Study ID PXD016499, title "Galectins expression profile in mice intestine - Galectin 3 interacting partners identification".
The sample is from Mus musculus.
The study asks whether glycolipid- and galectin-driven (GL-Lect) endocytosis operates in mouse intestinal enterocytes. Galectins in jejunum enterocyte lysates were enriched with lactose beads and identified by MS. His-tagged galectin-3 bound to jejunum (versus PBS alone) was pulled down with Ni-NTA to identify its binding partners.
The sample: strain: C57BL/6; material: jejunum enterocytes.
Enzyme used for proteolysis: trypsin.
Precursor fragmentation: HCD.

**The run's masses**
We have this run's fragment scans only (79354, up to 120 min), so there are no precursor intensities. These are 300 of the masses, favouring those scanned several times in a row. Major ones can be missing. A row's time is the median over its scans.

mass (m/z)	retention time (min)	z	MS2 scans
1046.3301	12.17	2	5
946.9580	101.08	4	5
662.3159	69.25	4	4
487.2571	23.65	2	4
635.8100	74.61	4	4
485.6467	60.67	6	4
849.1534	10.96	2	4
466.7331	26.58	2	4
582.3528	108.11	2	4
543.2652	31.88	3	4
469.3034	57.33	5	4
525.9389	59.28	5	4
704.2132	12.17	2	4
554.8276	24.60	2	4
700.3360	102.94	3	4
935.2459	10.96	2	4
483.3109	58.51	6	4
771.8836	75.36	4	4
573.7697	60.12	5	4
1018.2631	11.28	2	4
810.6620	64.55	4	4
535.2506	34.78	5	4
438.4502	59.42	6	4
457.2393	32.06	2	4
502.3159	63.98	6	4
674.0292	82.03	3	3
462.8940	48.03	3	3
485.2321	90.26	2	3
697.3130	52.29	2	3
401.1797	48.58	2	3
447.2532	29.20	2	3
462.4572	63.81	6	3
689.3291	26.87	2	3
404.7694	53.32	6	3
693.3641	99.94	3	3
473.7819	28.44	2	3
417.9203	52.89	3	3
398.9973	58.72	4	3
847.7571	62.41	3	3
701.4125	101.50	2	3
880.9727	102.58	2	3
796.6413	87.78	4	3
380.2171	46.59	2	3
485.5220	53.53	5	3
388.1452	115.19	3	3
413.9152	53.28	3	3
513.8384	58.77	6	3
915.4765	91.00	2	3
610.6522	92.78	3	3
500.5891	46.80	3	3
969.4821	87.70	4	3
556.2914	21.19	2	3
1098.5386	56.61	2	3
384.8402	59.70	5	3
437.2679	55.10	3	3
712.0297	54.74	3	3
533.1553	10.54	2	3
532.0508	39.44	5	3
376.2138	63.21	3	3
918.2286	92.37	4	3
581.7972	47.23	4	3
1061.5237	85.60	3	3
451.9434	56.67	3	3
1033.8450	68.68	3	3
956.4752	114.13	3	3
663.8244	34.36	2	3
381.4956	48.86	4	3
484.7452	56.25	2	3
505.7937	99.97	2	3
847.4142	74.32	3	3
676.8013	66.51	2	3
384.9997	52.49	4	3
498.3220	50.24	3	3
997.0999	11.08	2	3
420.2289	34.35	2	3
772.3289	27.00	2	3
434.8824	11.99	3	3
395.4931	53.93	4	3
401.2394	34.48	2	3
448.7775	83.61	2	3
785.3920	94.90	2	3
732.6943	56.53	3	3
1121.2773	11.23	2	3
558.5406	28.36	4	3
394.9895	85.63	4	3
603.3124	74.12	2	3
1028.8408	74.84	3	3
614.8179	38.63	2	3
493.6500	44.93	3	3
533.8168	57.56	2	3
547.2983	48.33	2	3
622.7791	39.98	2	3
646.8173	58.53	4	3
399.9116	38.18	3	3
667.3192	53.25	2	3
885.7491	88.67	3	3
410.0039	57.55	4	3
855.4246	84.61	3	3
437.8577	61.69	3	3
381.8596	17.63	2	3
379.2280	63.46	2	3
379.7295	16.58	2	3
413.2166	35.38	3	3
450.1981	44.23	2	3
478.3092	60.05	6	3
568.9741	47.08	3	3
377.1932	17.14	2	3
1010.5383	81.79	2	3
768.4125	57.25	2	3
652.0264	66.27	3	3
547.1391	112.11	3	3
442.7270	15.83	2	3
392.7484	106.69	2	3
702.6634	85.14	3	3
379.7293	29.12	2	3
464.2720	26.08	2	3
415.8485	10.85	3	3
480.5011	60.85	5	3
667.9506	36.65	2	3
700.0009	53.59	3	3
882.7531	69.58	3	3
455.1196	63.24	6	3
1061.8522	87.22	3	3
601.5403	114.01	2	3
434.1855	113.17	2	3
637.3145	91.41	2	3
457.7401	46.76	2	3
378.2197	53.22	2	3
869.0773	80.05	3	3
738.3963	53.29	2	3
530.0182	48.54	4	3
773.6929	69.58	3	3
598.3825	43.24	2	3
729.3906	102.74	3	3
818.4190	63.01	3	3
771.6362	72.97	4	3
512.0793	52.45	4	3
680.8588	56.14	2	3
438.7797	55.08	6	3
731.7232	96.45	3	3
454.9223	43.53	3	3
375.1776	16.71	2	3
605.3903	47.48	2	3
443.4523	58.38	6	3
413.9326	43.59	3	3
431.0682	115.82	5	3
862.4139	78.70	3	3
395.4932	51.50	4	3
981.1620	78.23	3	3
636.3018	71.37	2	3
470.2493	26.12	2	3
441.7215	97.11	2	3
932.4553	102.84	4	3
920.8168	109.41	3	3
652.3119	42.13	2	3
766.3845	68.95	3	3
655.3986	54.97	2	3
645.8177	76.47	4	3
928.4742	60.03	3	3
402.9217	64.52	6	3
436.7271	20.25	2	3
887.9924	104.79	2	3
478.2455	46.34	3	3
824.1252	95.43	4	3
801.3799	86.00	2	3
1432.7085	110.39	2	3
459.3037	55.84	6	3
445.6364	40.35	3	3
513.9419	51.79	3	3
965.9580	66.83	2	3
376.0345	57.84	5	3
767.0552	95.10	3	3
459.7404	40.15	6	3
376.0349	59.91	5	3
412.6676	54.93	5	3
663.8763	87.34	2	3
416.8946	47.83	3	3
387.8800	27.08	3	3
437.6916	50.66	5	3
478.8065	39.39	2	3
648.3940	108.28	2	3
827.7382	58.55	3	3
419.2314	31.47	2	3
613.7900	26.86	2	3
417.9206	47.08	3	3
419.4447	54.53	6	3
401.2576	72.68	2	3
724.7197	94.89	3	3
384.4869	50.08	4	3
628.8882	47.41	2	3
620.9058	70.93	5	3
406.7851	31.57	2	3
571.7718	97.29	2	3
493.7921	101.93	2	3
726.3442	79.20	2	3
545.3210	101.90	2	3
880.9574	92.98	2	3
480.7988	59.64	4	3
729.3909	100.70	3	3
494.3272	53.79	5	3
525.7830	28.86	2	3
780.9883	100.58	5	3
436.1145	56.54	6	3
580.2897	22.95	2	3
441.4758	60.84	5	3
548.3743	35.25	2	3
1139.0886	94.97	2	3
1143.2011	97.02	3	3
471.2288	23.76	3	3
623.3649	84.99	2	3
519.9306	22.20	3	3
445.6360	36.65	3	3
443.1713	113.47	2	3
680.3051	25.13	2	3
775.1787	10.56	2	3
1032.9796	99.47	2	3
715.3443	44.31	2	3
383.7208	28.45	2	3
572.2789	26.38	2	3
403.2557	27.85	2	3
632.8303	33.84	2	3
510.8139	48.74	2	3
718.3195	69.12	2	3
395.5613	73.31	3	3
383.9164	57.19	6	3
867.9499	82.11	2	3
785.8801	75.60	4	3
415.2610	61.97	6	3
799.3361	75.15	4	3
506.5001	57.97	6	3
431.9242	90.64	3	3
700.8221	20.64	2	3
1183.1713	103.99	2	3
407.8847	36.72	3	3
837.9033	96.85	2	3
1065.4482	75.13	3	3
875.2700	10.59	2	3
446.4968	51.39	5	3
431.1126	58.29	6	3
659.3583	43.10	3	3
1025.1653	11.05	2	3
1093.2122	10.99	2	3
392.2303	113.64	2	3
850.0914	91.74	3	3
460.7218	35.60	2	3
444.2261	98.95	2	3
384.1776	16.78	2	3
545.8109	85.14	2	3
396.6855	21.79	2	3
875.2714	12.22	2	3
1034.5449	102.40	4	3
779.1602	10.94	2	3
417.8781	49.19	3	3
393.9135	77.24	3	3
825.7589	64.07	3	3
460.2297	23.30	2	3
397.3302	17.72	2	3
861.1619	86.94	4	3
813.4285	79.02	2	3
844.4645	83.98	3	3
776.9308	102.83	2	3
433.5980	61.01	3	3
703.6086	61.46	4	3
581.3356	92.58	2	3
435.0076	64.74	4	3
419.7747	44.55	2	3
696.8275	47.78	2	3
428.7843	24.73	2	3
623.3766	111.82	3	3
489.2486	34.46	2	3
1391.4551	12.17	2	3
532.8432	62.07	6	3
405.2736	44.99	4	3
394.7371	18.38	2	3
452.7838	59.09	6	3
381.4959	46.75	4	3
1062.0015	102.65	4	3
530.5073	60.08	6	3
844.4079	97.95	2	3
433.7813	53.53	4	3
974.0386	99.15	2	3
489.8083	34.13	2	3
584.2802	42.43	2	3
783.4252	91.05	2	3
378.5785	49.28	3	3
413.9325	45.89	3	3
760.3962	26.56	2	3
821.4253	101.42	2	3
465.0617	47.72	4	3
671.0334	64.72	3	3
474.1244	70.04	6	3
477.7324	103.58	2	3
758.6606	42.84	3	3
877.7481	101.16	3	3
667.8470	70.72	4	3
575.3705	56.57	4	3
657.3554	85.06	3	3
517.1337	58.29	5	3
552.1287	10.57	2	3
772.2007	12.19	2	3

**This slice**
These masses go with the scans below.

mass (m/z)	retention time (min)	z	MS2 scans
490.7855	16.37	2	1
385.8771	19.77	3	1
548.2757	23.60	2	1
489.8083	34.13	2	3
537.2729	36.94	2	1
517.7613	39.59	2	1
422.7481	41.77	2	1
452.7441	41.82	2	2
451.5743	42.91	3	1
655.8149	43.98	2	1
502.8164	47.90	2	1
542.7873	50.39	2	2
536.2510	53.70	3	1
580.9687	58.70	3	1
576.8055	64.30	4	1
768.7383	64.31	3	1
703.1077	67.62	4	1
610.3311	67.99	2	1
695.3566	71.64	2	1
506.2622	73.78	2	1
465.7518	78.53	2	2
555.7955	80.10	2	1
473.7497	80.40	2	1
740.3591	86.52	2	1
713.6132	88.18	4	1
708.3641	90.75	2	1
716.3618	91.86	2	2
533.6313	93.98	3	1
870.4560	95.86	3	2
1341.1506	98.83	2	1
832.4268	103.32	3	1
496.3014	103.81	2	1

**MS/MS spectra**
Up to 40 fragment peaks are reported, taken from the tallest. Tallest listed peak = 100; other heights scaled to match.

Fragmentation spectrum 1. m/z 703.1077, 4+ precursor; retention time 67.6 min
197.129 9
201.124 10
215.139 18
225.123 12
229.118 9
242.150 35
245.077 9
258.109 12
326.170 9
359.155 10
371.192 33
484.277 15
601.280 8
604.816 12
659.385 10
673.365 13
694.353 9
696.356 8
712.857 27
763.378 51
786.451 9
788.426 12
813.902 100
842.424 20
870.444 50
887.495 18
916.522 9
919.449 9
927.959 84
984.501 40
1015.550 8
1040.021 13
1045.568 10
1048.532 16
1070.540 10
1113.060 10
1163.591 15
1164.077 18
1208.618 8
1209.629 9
Rank 1: IQEITEQLDITTSEYEKEKLNER (prob. 99%)
What each peak is:
ion	m/z
y5	659.385
y6	788.426
y7	916.522
y8	1045.568
y9	1208.618
y9 2+	604.816
y11 2+	712.857
y12 2+	763.378
y13 2+	813.902
y14 2+	870.444
y15 2+	927.959
y16 2+	984.501
y17 2+	1048.532
y18 2+	1113.060
b2	242.150
b3	371.192
b4	484.277
b7	842.424
b9	1070.540
y15-NH3 2+	919.449
y17-NH3 2+	1040.021
b2-NH3	225.123
b6-H2O	696.356
internal-IT-H2O	197.129
internal-LD-CO	201.124
internal-IT	215.139
internal-LD	229.118
internal-QE	258.109
internal-TEQ	359.155
y9 M+1	1209.629

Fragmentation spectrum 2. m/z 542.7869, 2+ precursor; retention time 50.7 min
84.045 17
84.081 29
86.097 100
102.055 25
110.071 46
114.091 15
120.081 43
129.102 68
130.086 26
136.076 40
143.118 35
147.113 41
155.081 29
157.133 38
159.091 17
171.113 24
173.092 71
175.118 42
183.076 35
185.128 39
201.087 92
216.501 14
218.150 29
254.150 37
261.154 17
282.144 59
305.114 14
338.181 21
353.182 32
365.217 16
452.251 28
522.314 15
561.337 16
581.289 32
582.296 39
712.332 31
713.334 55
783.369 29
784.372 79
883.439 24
Rank 1: LAEYLYANK (prob. 90%)
What each peak is:
ion	m/z
y1	147.113
y2	261.154
b2	185.128
y1-H2O	129.102
y1-NH3	130.086
a2	157.133
immonium E-H2O	84.045
immonium K-NH3	84.081
immonium L/I	86.097
immonium E	102.055
immonium Y	136.076
Probably co-isolated: EAVAMESFAK, 2+, precursor 541.76. Ions: b2 201.087, y2 218.150, y3 365.217, y4 452.251, y5 581.289, y6 712.332, y7 783.369

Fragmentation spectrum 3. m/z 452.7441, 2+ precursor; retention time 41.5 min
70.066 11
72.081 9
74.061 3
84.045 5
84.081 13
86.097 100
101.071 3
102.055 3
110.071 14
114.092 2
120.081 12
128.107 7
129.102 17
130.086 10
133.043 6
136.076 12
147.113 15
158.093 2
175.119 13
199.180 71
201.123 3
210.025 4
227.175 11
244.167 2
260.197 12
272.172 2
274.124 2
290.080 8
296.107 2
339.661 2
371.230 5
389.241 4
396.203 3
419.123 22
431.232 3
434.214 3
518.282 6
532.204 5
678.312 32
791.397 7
Rank 1: LLC[Carbamidomethyl]EELK (prob. 50%); LIC[Carbamidomethyl]EELK (prob. 50%)
The I/L forms fit the peaks equally well.
What each peak is (top candidate):
ion	m/z
y1	147.113
y2	260.197
y3	389.241
y4	518.282
y5	678.312
y5 2+	339.661
y6	791.397
y6 2+	396.203
b2	227.175
y1-H2O	129.102
y1-NH3	130.086
y3-H2O	371.230
a2	199.180
internal-LC[Carbamidomethyl]	274.124
internal-C[Carbamidomethyl]E	290.080
internal-C[Carbamidomethyl]EE	419.123
internal-LC[Carbamidomethyl]EE	532.204
immonium E-H2O	84.045
immonium K-NH3	84.081
immonium L/I	86.097
immonium E	102.055
immonium C(cam)	133.043

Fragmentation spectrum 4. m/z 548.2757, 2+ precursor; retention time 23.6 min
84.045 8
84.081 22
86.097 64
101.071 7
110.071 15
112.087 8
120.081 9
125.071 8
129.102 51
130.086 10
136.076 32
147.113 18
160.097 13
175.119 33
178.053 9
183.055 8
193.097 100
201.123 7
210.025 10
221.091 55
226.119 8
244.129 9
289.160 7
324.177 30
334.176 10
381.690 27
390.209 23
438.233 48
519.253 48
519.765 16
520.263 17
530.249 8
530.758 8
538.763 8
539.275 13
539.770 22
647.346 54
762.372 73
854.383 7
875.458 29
Rank 1: GYLDKETNR (prob. 99%)
What each peak is:
ion	m/z
y1	175.119
y2	289.160
y3	390.209
y4	519.253
y5	647.346
y5 2+	324.177
y6	762.372
y6 2+	381.690
y7	875.458
y7 2+	438.233
y8 2+	519.765
b2	221.091
b3	334.176
a2	193.097
precursor-H2O 2+	539.275
internal-DK	244.129
immonium E-H2O	84.045
immonium K-NH3	84.081
immonium L/I	86.097
immonium R-NH3	112.087
immonium Y	136.076
y8 2+ M+1	520.263

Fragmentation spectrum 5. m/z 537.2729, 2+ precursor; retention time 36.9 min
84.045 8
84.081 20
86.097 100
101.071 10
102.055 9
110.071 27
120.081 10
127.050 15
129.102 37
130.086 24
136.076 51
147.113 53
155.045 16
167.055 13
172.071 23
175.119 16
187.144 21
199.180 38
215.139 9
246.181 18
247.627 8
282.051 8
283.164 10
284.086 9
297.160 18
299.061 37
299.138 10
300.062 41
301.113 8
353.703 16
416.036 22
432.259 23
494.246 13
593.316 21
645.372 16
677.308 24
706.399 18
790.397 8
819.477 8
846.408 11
Rank 1: GNEQNVWVK (prob. 99%)
What each peak is:
ion	m/z
y1	147.113
y2	246.181
y3	432.259
y5	645.372
b2	172.071
b3	301.113
y1-H2O	129.102
y1-NH3	130.086
b2-NH3	155.045
b3-NH3	284.086
immonium E-H2O	84.045
immonium K-NH3	84.081
immonium Q	101.071
immonium E	102.055

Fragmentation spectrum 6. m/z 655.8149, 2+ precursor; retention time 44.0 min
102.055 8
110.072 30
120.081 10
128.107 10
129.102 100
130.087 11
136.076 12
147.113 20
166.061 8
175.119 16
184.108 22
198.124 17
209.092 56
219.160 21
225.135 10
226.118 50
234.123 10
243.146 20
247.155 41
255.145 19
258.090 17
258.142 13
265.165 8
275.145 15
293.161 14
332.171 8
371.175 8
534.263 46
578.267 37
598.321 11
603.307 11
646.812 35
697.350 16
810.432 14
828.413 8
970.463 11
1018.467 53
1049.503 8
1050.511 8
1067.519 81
Rank 1: [Acetyl]-LHGLDEEAEQK (prob. 30%)
What each peak is:
ion	m/z
y1	147.113
y9	1018.467
y10 2+	578.267
b2	293.161
y1-H2O	129.102
y1-NH3	130.087
y2-NH3	258.142
b2-H2O	275.145
b3-H2O	332.171
a1	128.107
a2	265.165
precursor-H2O 2+	646.812
immonium E	102.055
immonium H	110.072

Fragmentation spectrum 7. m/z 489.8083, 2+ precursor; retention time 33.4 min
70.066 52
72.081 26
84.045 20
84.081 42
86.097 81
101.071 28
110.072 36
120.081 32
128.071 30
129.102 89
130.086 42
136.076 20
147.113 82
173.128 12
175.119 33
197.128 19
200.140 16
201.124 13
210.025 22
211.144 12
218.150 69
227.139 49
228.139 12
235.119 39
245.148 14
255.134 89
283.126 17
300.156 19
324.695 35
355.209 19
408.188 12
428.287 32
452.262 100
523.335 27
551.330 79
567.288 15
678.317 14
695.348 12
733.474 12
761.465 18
Rank 1: RSPPIPLAK (prob. 99%)
What each peak is:
ion	m/z
y1	147.113
y2	218.150
y4	428.287
b5	551.330
b6 2+	324.695
b7	761.465
y1-H2O	129.102
y1-NH3	130.086
y2-H2O	200.140
y2-NH3	201.124
a5	523.335
a7	733.474
immonium P	70.066
immonium K-NH3	84.081
immonium L/I	86.097

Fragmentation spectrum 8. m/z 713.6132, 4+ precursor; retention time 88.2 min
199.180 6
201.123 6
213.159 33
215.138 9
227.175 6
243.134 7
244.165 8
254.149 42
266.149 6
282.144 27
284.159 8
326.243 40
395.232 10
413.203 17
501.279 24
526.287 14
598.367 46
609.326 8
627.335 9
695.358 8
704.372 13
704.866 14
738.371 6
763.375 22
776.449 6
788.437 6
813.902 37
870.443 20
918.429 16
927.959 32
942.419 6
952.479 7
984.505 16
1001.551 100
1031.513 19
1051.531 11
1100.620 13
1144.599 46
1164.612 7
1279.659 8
Compared with scan 1, the neutral mass is about 42.02 Da heavier. The peaks in common include that scan's y6, y12 2+, y13 2+, y14 2+, y15 2+ and y16 2+. Moved by the same mass: that scan's b4 to 526.287.
Rank 1: [Acetyl]-IQEITEQLDITTSEYEKEKLNER (prob. 85%)
What each peak is:
ion	m/z
y4 2+	266.149
y6	788.437
y12 2+	763.375
y13 2+	813.902
y14 2+	870.443
y15 2+	927.959
y16 2+	984.505
b2	284.159
b3	413.203
b4	526.287
b5	627.335
b5-H2O	609.326
b6-H2O	738.371

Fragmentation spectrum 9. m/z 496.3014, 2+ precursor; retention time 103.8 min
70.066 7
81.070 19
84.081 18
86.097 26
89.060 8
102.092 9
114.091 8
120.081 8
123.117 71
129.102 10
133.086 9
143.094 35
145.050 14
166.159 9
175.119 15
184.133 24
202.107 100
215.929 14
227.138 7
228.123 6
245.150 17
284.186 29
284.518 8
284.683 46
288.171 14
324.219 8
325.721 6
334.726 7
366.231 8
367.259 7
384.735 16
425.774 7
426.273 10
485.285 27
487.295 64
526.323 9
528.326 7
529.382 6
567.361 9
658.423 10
Rank 1: LFLDSLRK (prob. 60%)
What each peak is:
ion	m/z
y6 2+	366.231
y1-H2O	129.102
precursor-H2O 2+	487.295
immonium K-NH3	84.081
immonium L/I	86.097
immonium F	120.081

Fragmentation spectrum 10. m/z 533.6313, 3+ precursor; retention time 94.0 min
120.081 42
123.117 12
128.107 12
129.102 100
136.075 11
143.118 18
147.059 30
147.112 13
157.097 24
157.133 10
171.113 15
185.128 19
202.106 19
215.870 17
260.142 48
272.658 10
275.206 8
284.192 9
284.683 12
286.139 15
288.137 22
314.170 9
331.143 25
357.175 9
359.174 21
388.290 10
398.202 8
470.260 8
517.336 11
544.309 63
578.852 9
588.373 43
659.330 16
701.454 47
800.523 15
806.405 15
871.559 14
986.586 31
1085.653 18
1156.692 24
Rank 1: [Acetyl]-LKIPEGLFDPSNVK (prob. 35%)
What each peak is:
ion	m/z
y1	147.112
y5	544.309
y5 2+	272.658
y6	659.330
y7	806.405
y1-H2O	129.102
a1	128.107
internal-PSNV	398.202
immonium F	120.081

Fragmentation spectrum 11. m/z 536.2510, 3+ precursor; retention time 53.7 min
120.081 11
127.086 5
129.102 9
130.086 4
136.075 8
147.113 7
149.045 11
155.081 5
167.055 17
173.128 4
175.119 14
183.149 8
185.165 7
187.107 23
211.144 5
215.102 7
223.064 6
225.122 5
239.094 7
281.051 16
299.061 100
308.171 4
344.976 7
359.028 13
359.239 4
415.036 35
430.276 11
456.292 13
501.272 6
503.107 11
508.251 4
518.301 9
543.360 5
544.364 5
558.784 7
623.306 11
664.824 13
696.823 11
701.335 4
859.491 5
Rank 1: DVM[Oxidation]EDVVEDRLDR (prob. 90%)
What each peak is:
ion	m/z
y1	175.119
y8 2+	501.272
y9 2+	558.784
y10 2+	623.306
y11 2+	696.823
b2	215.102
y11-CH4SO 2+	664.824
a2	187.107

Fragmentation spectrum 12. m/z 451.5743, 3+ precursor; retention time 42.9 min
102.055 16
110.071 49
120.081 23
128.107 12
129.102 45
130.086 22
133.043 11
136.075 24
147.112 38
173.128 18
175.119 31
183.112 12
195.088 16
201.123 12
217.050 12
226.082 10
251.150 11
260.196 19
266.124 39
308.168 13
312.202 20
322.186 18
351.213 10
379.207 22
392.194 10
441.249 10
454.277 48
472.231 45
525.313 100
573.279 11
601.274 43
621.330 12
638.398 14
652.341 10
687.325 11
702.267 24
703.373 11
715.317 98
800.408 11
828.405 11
Rank 1: [Acetyl]-RLC[Carbamidomethyl]ENIAGHLK (prob. 85%)
What each peak is:
ion	m/z
y1	147.112
y2	260.196
y4	454.277
y5	525.313
y6	638.398
y8 2+	441.249
b2	312.202
b3	472.231
b4	601.274
b5	715.317
b6	828.405
y1-H2O	129.102
y1-NH3	130.086
a4	573.279
a5	687.325
a6	800.408
internal-GH	195.088
internal-HL	251.150
internal-AGH	266.124
internal-IAGH	379.207
immonium E	102.055
immonium H	110.071
immonium C(cam)	133.043

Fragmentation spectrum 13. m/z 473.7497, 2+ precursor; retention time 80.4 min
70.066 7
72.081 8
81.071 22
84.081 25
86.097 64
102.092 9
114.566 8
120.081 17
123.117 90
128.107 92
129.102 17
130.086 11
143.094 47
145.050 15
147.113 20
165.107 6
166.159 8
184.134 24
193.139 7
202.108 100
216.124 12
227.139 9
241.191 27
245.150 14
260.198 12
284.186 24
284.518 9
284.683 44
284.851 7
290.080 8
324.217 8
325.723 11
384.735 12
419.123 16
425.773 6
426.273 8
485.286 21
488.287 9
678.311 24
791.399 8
Rank 1: [Acetyl]-LLC[Carbamidomethyl]EELK (prob. 35%); [Acetyl]-LIC[Carbamidomethyl]EELK (prob. 35%)
The I/L forms fit the peaks equally well.
What each peak is (top candidate):
ion	m/z
y1	147.113
y2	260.198
y5	678.311
y6	791.399
y1-H2O	129.102
y1-NH3	130.086
a1	128.107
a2	241.191
internal-C[Carbamidomethyl]EE	419.123
immonium K-NH3	84.081
immonium L/I	86.097

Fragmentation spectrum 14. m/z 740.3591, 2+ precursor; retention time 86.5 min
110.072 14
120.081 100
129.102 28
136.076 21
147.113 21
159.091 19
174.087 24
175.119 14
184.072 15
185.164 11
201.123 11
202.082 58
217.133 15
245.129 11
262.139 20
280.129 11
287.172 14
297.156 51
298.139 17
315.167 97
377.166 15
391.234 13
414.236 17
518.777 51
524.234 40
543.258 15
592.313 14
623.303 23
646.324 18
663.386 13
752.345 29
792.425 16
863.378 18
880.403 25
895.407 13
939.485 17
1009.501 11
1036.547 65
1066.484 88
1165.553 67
Rank 1: NSIVWQEVFDDK (prob. 99%)
What each peak is:
ion	m/z
y1	147.113
y2	262.139
y3	377.166
y4	524.234
y5	623.303
y6	752.345
y7	880.403
y8	1066.484
y9	1165.553
b2	202.082
b3	315.167
b4	414.236
y1-H2O	129.102
y7-NH3	863.378
b2-H2O	184.072
b3-H2O	297.156
b3-NH3	298.139
a2	174.087
a3	287.172
internal-SI	201.123
internal-VWQE	543.258
immonium F	120.081
immonium W	159.091

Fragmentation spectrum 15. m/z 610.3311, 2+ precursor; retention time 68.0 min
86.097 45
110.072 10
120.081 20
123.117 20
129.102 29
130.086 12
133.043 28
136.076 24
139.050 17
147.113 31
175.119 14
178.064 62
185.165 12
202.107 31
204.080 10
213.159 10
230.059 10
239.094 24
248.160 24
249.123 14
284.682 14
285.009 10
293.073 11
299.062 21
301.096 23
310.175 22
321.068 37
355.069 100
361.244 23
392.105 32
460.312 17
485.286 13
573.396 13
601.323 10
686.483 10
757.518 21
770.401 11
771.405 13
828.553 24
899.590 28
Rank 1: C[Carbamidomethyl]C[Carbamidomethyl]AAAIIVLTK (prob. 99%)
What each peak is:
ion	m/z
y1	147.113
y2	248.160
y3	361.244
y4	460.312
y5	573.396
y6	686.483
y7	757.518
y8	828.553
y9	899.590
b2	321.068
b3	392.105
y1-H2O	129.102
y1-NH3	130.086
a1	133.043
a2	293.073
precursor-H2O 2+	601.323
internal-IV-CO	185.165
internal-IV	213.159
immonium L/I	86.097

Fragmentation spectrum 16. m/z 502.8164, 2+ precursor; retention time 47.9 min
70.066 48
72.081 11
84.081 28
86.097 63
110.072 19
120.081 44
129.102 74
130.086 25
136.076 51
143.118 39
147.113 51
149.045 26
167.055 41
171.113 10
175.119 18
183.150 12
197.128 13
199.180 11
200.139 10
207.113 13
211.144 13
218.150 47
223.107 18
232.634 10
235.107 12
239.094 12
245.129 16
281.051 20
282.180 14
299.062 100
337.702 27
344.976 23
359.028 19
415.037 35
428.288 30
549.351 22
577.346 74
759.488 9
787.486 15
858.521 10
Relative to scan 7, the neutral mass is about 26.02 Da heavier. Shared peaks include scan 7's y1, y2 and y4. Moved by the same mass, divided by the ion's charge: scan 7's b5 to 577.346, b6 2+ to 337.702, b7 to 787.486.
Rank 1: [Delta:H(2)C(2)]-RSPPIPLAK (prob. 65%)
What each peak is:
ion	m/z
y1	147.113
y2	218.150
y4	428.288
b4 2+	232.634
b5	577.346
b6 2+	337.702
b7	787.486
b8	858.521
y1-H2O	129.102
y1-NH3	130.086
y2-H2O	200.139
a5	549.351
a7	759.488
internal-PLA	282.180
immonium P	70.066
immonium K-NH3	84.081
immonium L/I	86.097

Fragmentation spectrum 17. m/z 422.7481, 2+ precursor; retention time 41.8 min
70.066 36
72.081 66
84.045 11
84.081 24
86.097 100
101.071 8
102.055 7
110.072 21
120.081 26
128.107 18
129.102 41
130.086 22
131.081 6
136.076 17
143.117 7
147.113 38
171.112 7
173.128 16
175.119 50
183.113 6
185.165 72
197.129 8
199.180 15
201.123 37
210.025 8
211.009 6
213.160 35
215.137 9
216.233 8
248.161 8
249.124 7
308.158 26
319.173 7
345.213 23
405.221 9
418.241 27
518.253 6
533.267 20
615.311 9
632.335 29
Rank 1: VLVDVGSR (prob. 99%)
What each peak is:
ion	m/z
y1	175.119
y3	319.173
y4	418.241
y5	533.267
y6	632.335
b2	213.160
y6-NH3	615.311
y6-NH3 2+	308.158
a2	185.165
immonium V	72.081
immonium L/I	86.097

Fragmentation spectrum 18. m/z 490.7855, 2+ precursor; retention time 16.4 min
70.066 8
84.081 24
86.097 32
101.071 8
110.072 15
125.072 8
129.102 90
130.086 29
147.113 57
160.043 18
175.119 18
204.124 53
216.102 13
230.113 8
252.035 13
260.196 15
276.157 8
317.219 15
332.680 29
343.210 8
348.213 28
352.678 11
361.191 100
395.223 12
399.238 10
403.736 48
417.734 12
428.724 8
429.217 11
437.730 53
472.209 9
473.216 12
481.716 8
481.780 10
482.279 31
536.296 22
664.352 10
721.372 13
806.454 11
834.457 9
Rank 1: RLEHQGIK (prob. 99%)
What each peak is:
ion	m/z
y1	147.113
y2	260.196
y3	317.219
b3	399.238
b4	536.296
b5	664.352
b5 2+	332.680
b6	721.372
b6 2+	361.191
b7	834.457
b7 2+	417.734
y1-H2O	129.102
y1-NH3	130.086
y7-H2O	806.454
b6-NH3 2+	352.678
precursor-H2O 2+	481.780
precursor-NH3 2+	482.279
immonium K-NH3	84.081
immonium L/I	86.097
immonium Q	101.071
immonium H	110.072

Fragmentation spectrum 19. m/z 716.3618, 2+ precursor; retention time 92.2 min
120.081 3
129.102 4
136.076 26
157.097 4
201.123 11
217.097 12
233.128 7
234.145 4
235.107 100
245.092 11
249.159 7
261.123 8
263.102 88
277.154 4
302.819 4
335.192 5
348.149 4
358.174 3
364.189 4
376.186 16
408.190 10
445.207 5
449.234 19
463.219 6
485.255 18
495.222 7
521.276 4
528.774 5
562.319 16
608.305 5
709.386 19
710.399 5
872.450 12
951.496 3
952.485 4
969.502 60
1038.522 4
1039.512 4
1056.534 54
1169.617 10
Rank 1: [Acetyl]-GYISPYFINTSK (prob. 80%)
What each peak is:
ion	m/z
y2	234.145
y3	335.192
y4	449.234
y5	562.319
y6	709.386
y7	872.450
y8	969.502
y8 2+	485.255
y9	1056.534
y9 2+	528.774
y10	1169.617
b2	263.102
b3	376.186
b4	463.219
y1-H2O	129.102
y8-H2O	951.496
y8-NH3	952.485
y9-H2O	1038.522
y9-NH3	1039.512
b2-H2O	245.092
b3-H2O	358.174
b4-H2O	445.207
a2	235.107
internal-IS	201.123
internal-PY-CO	233.128
internal-YI-CO	249.159
internal-PY	261.123
internal-YI	277.154
internal-YIS	364.189
internal-PYF	408.190
internal-SPYF	495.222
internal-PYFI	521.276
immonium F	120.081
immonium Y	136.076

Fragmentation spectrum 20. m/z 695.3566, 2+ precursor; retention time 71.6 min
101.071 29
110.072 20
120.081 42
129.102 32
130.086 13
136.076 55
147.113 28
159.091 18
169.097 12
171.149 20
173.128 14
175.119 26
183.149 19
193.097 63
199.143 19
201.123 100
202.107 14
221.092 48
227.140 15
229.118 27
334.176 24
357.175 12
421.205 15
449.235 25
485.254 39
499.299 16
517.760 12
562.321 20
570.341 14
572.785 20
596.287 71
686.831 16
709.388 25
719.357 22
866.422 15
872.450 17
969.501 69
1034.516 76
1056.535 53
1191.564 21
Rank 1: GYISPYFINTSK (prob. 99%)
What each peak is:
ion	m/z
y1	147.113
y4	449.235
y5	562.321
y6	709.388
y7	872.450
y8	969.501
y8 2+	485.254
y9	1056.535
b2	221.092
b3	334.176
b4	421.205
y1-H2O	129.102
y1-NH3	130.086
a2	193.097
internal-IS-CO	173.128
internal-IS	201.123
immonium F	120.081
immonium Y	136.076
Probably co-isolated: DIQPAFSADDIAK, 2+, precursor 695.84. Ions: b2 229.118, b3 357.175, y7 719.357, y8 866.422, y10 1034.516

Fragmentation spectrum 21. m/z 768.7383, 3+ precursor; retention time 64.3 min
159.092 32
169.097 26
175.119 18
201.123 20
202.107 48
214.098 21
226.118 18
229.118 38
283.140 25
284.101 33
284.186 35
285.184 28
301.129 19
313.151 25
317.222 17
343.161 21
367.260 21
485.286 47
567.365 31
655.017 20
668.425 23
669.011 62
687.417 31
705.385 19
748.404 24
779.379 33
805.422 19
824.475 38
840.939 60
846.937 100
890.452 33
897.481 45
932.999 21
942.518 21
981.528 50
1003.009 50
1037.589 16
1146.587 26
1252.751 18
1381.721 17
Rank 1: IDNPAIADIYTEHAHQVVVAK (prob. 90%)
What each peak is:
ion	m/z
y3	317.222
y12	1381.721
y14 2+	805.422
y15 2+	840.939
y16 2+	897.481
y17 2+	932.999
y18 2+	981.528
b2	229.118
b3	343.161
a2	201.123
internal-NPA	283.140

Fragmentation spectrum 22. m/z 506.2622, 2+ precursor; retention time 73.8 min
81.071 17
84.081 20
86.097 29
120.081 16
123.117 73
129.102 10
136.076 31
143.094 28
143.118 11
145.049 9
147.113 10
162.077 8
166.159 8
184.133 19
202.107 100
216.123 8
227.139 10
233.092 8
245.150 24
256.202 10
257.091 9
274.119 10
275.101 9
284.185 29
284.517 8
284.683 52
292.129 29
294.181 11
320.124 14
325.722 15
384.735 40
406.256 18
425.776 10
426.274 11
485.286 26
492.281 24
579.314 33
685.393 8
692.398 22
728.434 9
Rank 1: [Acetyl]-NYLSPTFK (prob. 85%)
What each peak is:
ion	m/z
y1	147.113
y2	294.181
y4	492.281
y5	579.314
y6	692.398
b2	320.124
y1-H2O	129.102
a2	292.129
immonium K-NH3	84.081
immonium L/I	86.097
immonium F	120.081
immonium Y	136.076

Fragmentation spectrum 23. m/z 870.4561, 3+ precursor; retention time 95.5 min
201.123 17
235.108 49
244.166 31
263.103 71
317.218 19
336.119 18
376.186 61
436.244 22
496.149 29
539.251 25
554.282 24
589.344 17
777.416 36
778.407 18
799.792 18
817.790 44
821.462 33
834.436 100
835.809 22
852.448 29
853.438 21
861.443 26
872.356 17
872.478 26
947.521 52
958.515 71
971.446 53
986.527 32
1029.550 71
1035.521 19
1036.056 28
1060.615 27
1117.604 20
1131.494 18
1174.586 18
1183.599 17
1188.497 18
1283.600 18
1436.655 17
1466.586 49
Rank 1: DFIYVSQDPKDQLLLGPTYATPK (prob. 99%)
What each peak is:
ion	m/z
y2	244.166
y7	777.416
y8	834.436
y9	947.521
y10	1060.615
y15 2+	821.462
y18 2+	986.527
y19 2+	1036.056
y20 2+	1117.604
b2	263.103
b3	376.186
b4	539.251
b12	1436.655
b21 2+	1183.599
b21-H2O 2+	1174.586
a2	235.108

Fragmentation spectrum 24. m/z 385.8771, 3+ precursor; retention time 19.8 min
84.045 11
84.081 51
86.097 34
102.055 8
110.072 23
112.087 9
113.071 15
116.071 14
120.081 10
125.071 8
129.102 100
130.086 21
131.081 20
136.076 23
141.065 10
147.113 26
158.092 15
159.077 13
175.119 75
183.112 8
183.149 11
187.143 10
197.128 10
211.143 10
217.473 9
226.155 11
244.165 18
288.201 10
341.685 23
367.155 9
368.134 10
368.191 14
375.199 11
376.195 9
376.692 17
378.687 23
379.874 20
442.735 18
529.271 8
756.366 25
Rank 1: GTLKPHDYPK (prob. 99%)
What each peak is:
ion	m/z
y1	147.113
y2	244.165
y6	756.366
y6 2+	378.687
y7 2+	442.735
b2	159.077
b7 2+	375.199
y1-H2O	129.102
y1-NH3	130.086
y2-H2O	226.155
b2-H2O	141.065
a2	131.081
precursor-H2O 3+	379.874
immonium K-NH3	84.081
immonium L/I	86.097
immonium H	110.072
immonium Y	136.076

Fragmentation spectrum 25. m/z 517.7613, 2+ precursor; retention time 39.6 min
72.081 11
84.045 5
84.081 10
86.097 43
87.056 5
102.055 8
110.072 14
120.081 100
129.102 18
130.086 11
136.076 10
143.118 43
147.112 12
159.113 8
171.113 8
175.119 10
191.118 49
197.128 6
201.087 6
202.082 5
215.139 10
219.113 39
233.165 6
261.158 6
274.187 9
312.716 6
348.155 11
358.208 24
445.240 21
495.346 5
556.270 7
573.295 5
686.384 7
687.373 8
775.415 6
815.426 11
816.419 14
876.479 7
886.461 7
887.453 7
Rank 1: FAEEDAKPK (prob. 95%)
What each peak is:
ion	m/z
y1	147.112
y6	687.373
y7	816.419
y8	887.453
b2	219.113
b3	348.155
y1-H2O	129.102
y1-NH3	130.086
a2	191.118
internal-AE	201.087
immonium E-H2O	84.045
immonium K-NH3	84.081
immonium E	102.055
immonium F	120.081

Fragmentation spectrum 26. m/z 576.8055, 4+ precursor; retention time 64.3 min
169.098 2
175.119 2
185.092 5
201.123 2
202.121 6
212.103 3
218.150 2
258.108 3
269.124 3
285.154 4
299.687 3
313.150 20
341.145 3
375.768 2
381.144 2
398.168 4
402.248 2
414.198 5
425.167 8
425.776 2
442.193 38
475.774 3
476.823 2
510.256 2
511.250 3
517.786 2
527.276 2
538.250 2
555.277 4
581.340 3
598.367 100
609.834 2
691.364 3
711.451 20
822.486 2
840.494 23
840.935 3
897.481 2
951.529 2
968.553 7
Rank 1: IDNPAIADIYTEHAHQVVVAK (prob. 90%)
What each peak is:
ion	m/z
y2	218.150
y11 2+	609.834
y12 2+	691.364
y15 2+	840.935
y16 2+	897.481
b5	511.250
a2	201.123

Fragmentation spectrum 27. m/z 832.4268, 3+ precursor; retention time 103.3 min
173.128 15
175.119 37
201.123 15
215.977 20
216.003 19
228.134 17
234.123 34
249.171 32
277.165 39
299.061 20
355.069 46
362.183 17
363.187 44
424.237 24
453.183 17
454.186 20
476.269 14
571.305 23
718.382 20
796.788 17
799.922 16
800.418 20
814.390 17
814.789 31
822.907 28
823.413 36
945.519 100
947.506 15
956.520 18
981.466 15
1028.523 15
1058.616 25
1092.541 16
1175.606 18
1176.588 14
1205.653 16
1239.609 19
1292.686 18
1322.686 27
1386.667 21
Rank 1: GTTSGPLYGPGQSSFLNIELISEK (prob. 60%)
What each peak is:
ion	m/z
y3	363.187
y4	476.269
y6	718.382
y8	945.519
y9	1058.616
y10	1205.653
y11	1292.686
y15-NH3 2+	822.907
y15-NH3 2+ M+1	823.413

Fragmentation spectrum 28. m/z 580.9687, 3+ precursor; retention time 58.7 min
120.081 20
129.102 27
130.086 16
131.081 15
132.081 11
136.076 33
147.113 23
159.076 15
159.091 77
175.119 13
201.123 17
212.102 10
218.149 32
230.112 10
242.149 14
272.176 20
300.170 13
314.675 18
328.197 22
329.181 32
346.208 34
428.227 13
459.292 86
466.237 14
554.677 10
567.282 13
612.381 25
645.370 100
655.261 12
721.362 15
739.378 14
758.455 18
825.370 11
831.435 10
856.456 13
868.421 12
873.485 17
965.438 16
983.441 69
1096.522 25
Rank 1: GTAVHTTAEDLWIQAK (prob. 99%)
What each peak is:
ion	m/z
y1	147.113
y2	218.149
y3	346.208
y4	459.292
y5	645.370
y6	758.455
y7	873.485
b2	159.076
b3	230.112
b4	329.181
b5	466.237
b6	567.282
b8	739.378
b9	868.421
b10	983.441
b11	1096.522
y1-H2O	129.102
y1-NH3	130.086
y2-NH3	201.123
y3-H2O	328.197
y5-NH3 2+	314.675
y7-NH3	856.456
b3-H2O	212.102
b8-H2O	721.362
b10-H2O	965.438
a2	131.081
internal-IQ	242.149
internal-LW-CO	272.176
internal-LW	300.170
internal-WIQ	428.227
immonium W	159.091

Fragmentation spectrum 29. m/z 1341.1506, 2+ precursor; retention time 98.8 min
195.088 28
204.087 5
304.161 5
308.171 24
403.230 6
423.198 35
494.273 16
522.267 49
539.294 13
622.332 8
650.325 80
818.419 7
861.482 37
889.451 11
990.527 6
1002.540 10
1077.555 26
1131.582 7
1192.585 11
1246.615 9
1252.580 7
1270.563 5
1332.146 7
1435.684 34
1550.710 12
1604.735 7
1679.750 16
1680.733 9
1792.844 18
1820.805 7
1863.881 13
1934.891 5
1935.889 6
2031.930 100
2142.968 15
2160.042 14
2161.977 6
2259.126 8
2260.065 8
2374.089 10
Rank 1: GHLDVQPAALEDGWDSEPFTLVER (prob. 99%)
What each peak is:
ion	m/z
y2	304.161
y3	403.230
y7	861.482
y8	990.527
y9	1077.555
y10	1192.585
y12	1435.684
y13	1550.710
y14	1679.750
y15	1792.844
y16	1863.881
y19	2160.042
b2	195.088
b3	308.171
b4	423.198
b5	522.267
b6	650.325
b8	818.419
b9	889.451
b10	1002.540
b11	1131.582
b12	1246.615
b15	1604.735
b17	1820.805
a5	494.273
a6	622.332
precursor-H2O 2+	1332.146

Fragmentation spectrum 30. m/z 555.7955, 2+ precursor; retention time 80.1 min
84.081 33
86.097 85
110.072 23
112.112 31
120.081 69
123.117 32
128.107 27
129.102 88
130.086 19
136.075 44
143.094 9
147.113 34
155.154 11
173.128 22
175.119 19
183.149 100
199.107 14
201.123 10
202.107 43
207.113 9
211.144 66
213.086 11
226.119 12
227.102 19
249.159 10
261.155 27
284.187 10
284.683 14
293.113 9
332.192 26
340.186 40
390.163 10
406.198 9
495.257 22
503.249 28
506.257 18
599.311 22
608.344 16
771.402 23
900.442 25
Against scan 2, this peptide measures about 26.02 Da heavier. Shared peaks include scan 2's y1 and y2. Shifted by that mass: that scan's b2 to 211.144.
Rank 1: [Delta:H(2)C(2)]-LAEYLYANK (prob. 90%)
What each peak is:
ion	m/z
y1	147.113
y2	261.155
y3	332.192
y4	495.257
y5	608.344
y6	771.402
y7	900.442
b2	211.144
b3	340.186
b4	503.249
y1-H2O	129.102
y1-NH3	130.086
a1	112.112
a2	183.149
internal-EY	293.113
internal-EYL	406.198
immonium K-NH3	84.081
immonium L/I	86.097
immonium Y	136.075

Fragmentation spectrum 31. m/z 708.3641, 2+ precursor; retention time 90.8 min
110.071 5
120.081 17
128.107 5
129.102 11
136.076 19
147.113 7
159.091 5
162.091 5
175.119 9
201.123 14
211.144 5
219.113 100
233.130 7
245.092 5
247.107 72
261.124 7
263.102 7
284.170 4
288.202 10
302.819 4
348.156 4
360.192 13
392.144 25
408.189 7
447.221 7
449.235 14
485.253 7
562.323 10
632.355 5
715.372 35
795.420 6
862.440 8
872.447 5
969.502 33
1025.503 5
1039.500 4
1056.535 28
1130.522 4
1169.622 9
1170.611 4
Compared with scan 20, this peptide measures about 26.02 Da heavier. The peaks in common include scan 20's y1, y4, y5, y7, y8, y8 2+ and y9. Moved by the same mass: scan 20's b2 to 247.107, b3 to 360.192, b4 to 447.221.
Rank 1: [Delta:H(2)C(2)]-GYISPYFINTSK (prob. 85%)
What each peak is:
ion	m/z
y1	147.113
y4	449.235
y5	562.323
y7	872.447
y8	969.502
y8 2+	485.253
y9	1056.535
y10	1169.622
b2	247.107
b3	360.192
b4	447.221
y1-H2O	129.102
y9-NH3	1039.500
a2	219.113
internal-IS	201.123
internal-PY-CO	233.130
internal-PY	261.124
internal-SPY	348.156
internal-PYF	408.189
immonium F	120.081
immonium Y	136.076

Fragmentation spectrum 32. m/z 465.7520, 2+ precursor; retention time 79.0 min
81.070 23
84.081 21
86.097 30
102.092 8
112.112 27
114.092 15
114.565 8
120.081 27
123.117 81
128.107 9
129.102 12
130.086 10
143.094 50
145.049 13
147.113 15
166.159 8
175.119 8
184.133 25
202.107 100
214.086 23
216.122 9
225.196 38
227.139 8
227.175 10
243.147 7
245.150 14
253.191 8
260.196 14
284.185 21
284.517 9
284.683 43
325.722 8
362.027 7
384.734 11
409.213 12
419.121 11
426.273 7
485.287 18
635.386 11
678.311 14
Rank 1: [Delta:H(2)C(2)]-LLC[Carbamidomethyl]EELK (prob. 15%); [Delta:H(2)C(2)]-LIC[Carbamidomethyl]EELK (prob. 15%)
The I/L forms fit the peaks equally well.
What each peak is (top candidate):
ion	m/z
y1	147.113
y2	260.196
y5	678.311
b2	253.191
y1-H2O	129.102
y1-NH3	130.086
a1	112.112
a2	225.196
immonium K-NH3	84.081
immonium L/I	86.097

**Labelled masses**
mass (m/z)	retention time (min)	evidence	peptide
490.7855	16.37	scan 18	RLEHQGIK
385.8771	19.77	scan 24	GTLKPHDYPK
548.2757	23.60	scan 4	GYLDKETNR
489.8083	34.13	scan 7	RSPPIPLAK
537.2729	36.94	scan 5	GNEQNVWVK
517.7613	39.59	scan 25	FAEEDAKPK
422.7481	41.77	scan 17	VLVDVGSR
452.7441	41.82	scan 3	LLC[Carbamidomethyl]EELK (I or L uncertain)
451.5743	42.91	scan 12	[Acetyl]-RLC[Carbamidomethyl]ENIAGHLK
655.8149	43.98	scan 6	[Acetyl]-LHGLDEEAEQK (only a guess)
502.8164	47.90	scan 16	[Delta:H(2)C(2)]-RSPPIPLAK (uncertain)
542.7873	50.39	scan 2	LAEYLYANK
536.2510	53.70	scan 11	DVM[Oxidation]EDVVEDRLDR
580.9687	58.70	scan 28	GTAVHTTAEDLWIQAK
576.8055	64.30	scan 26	IDNPAIADIYTEHAHQVVVAK
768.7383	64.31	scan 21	IDNPAIADIYTEHAHQVVVAK
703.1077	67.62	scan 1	IQEITEQLDITTSEYEKEKLNER
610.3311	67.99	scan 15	C[Carbamidomethyl]C[Carbamidomethyl]AAAIIVLTK
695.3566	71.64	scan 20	GYISPYFINTSK
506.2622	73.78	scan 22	[Acetyl]-NYLSPTFK
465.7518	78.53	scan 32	[Delta:H(2)C(2)]-LLC[Carbamidomethyl]EELK (only a guess)
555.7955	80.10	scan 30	[Delta:H(2)C(2)]-LAEYLYANK
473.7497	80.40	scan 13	[Acetyl]-LLC[Carbamidomethyl]EELK (only a guess)
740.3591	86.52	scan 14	NSIVWQEVFDDK
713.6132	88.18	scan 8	[Acetyl]-IQEITEQLDITTSEYEKEKLNER
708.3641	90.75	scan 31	[Delta:H(2)C(2)]-GYISPYFINTSK
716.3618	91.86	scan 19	[Acetyl]-GYISPYFINTSK (uncertain)
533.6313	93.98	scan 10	[Acetyl]-LKIPEGLFDPSNVK (only a guess)
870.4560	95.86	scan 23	DFIYVSQDPKDQLLLGPTYATPK
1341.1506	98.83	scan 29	GHLDVQPAALEDGWDSEPFTLVER
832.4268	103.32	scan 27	GTTSGPLYGPGQSSFLNIELISEK (uncertain)
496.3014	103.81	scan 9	LFLDSLRK (uncertain)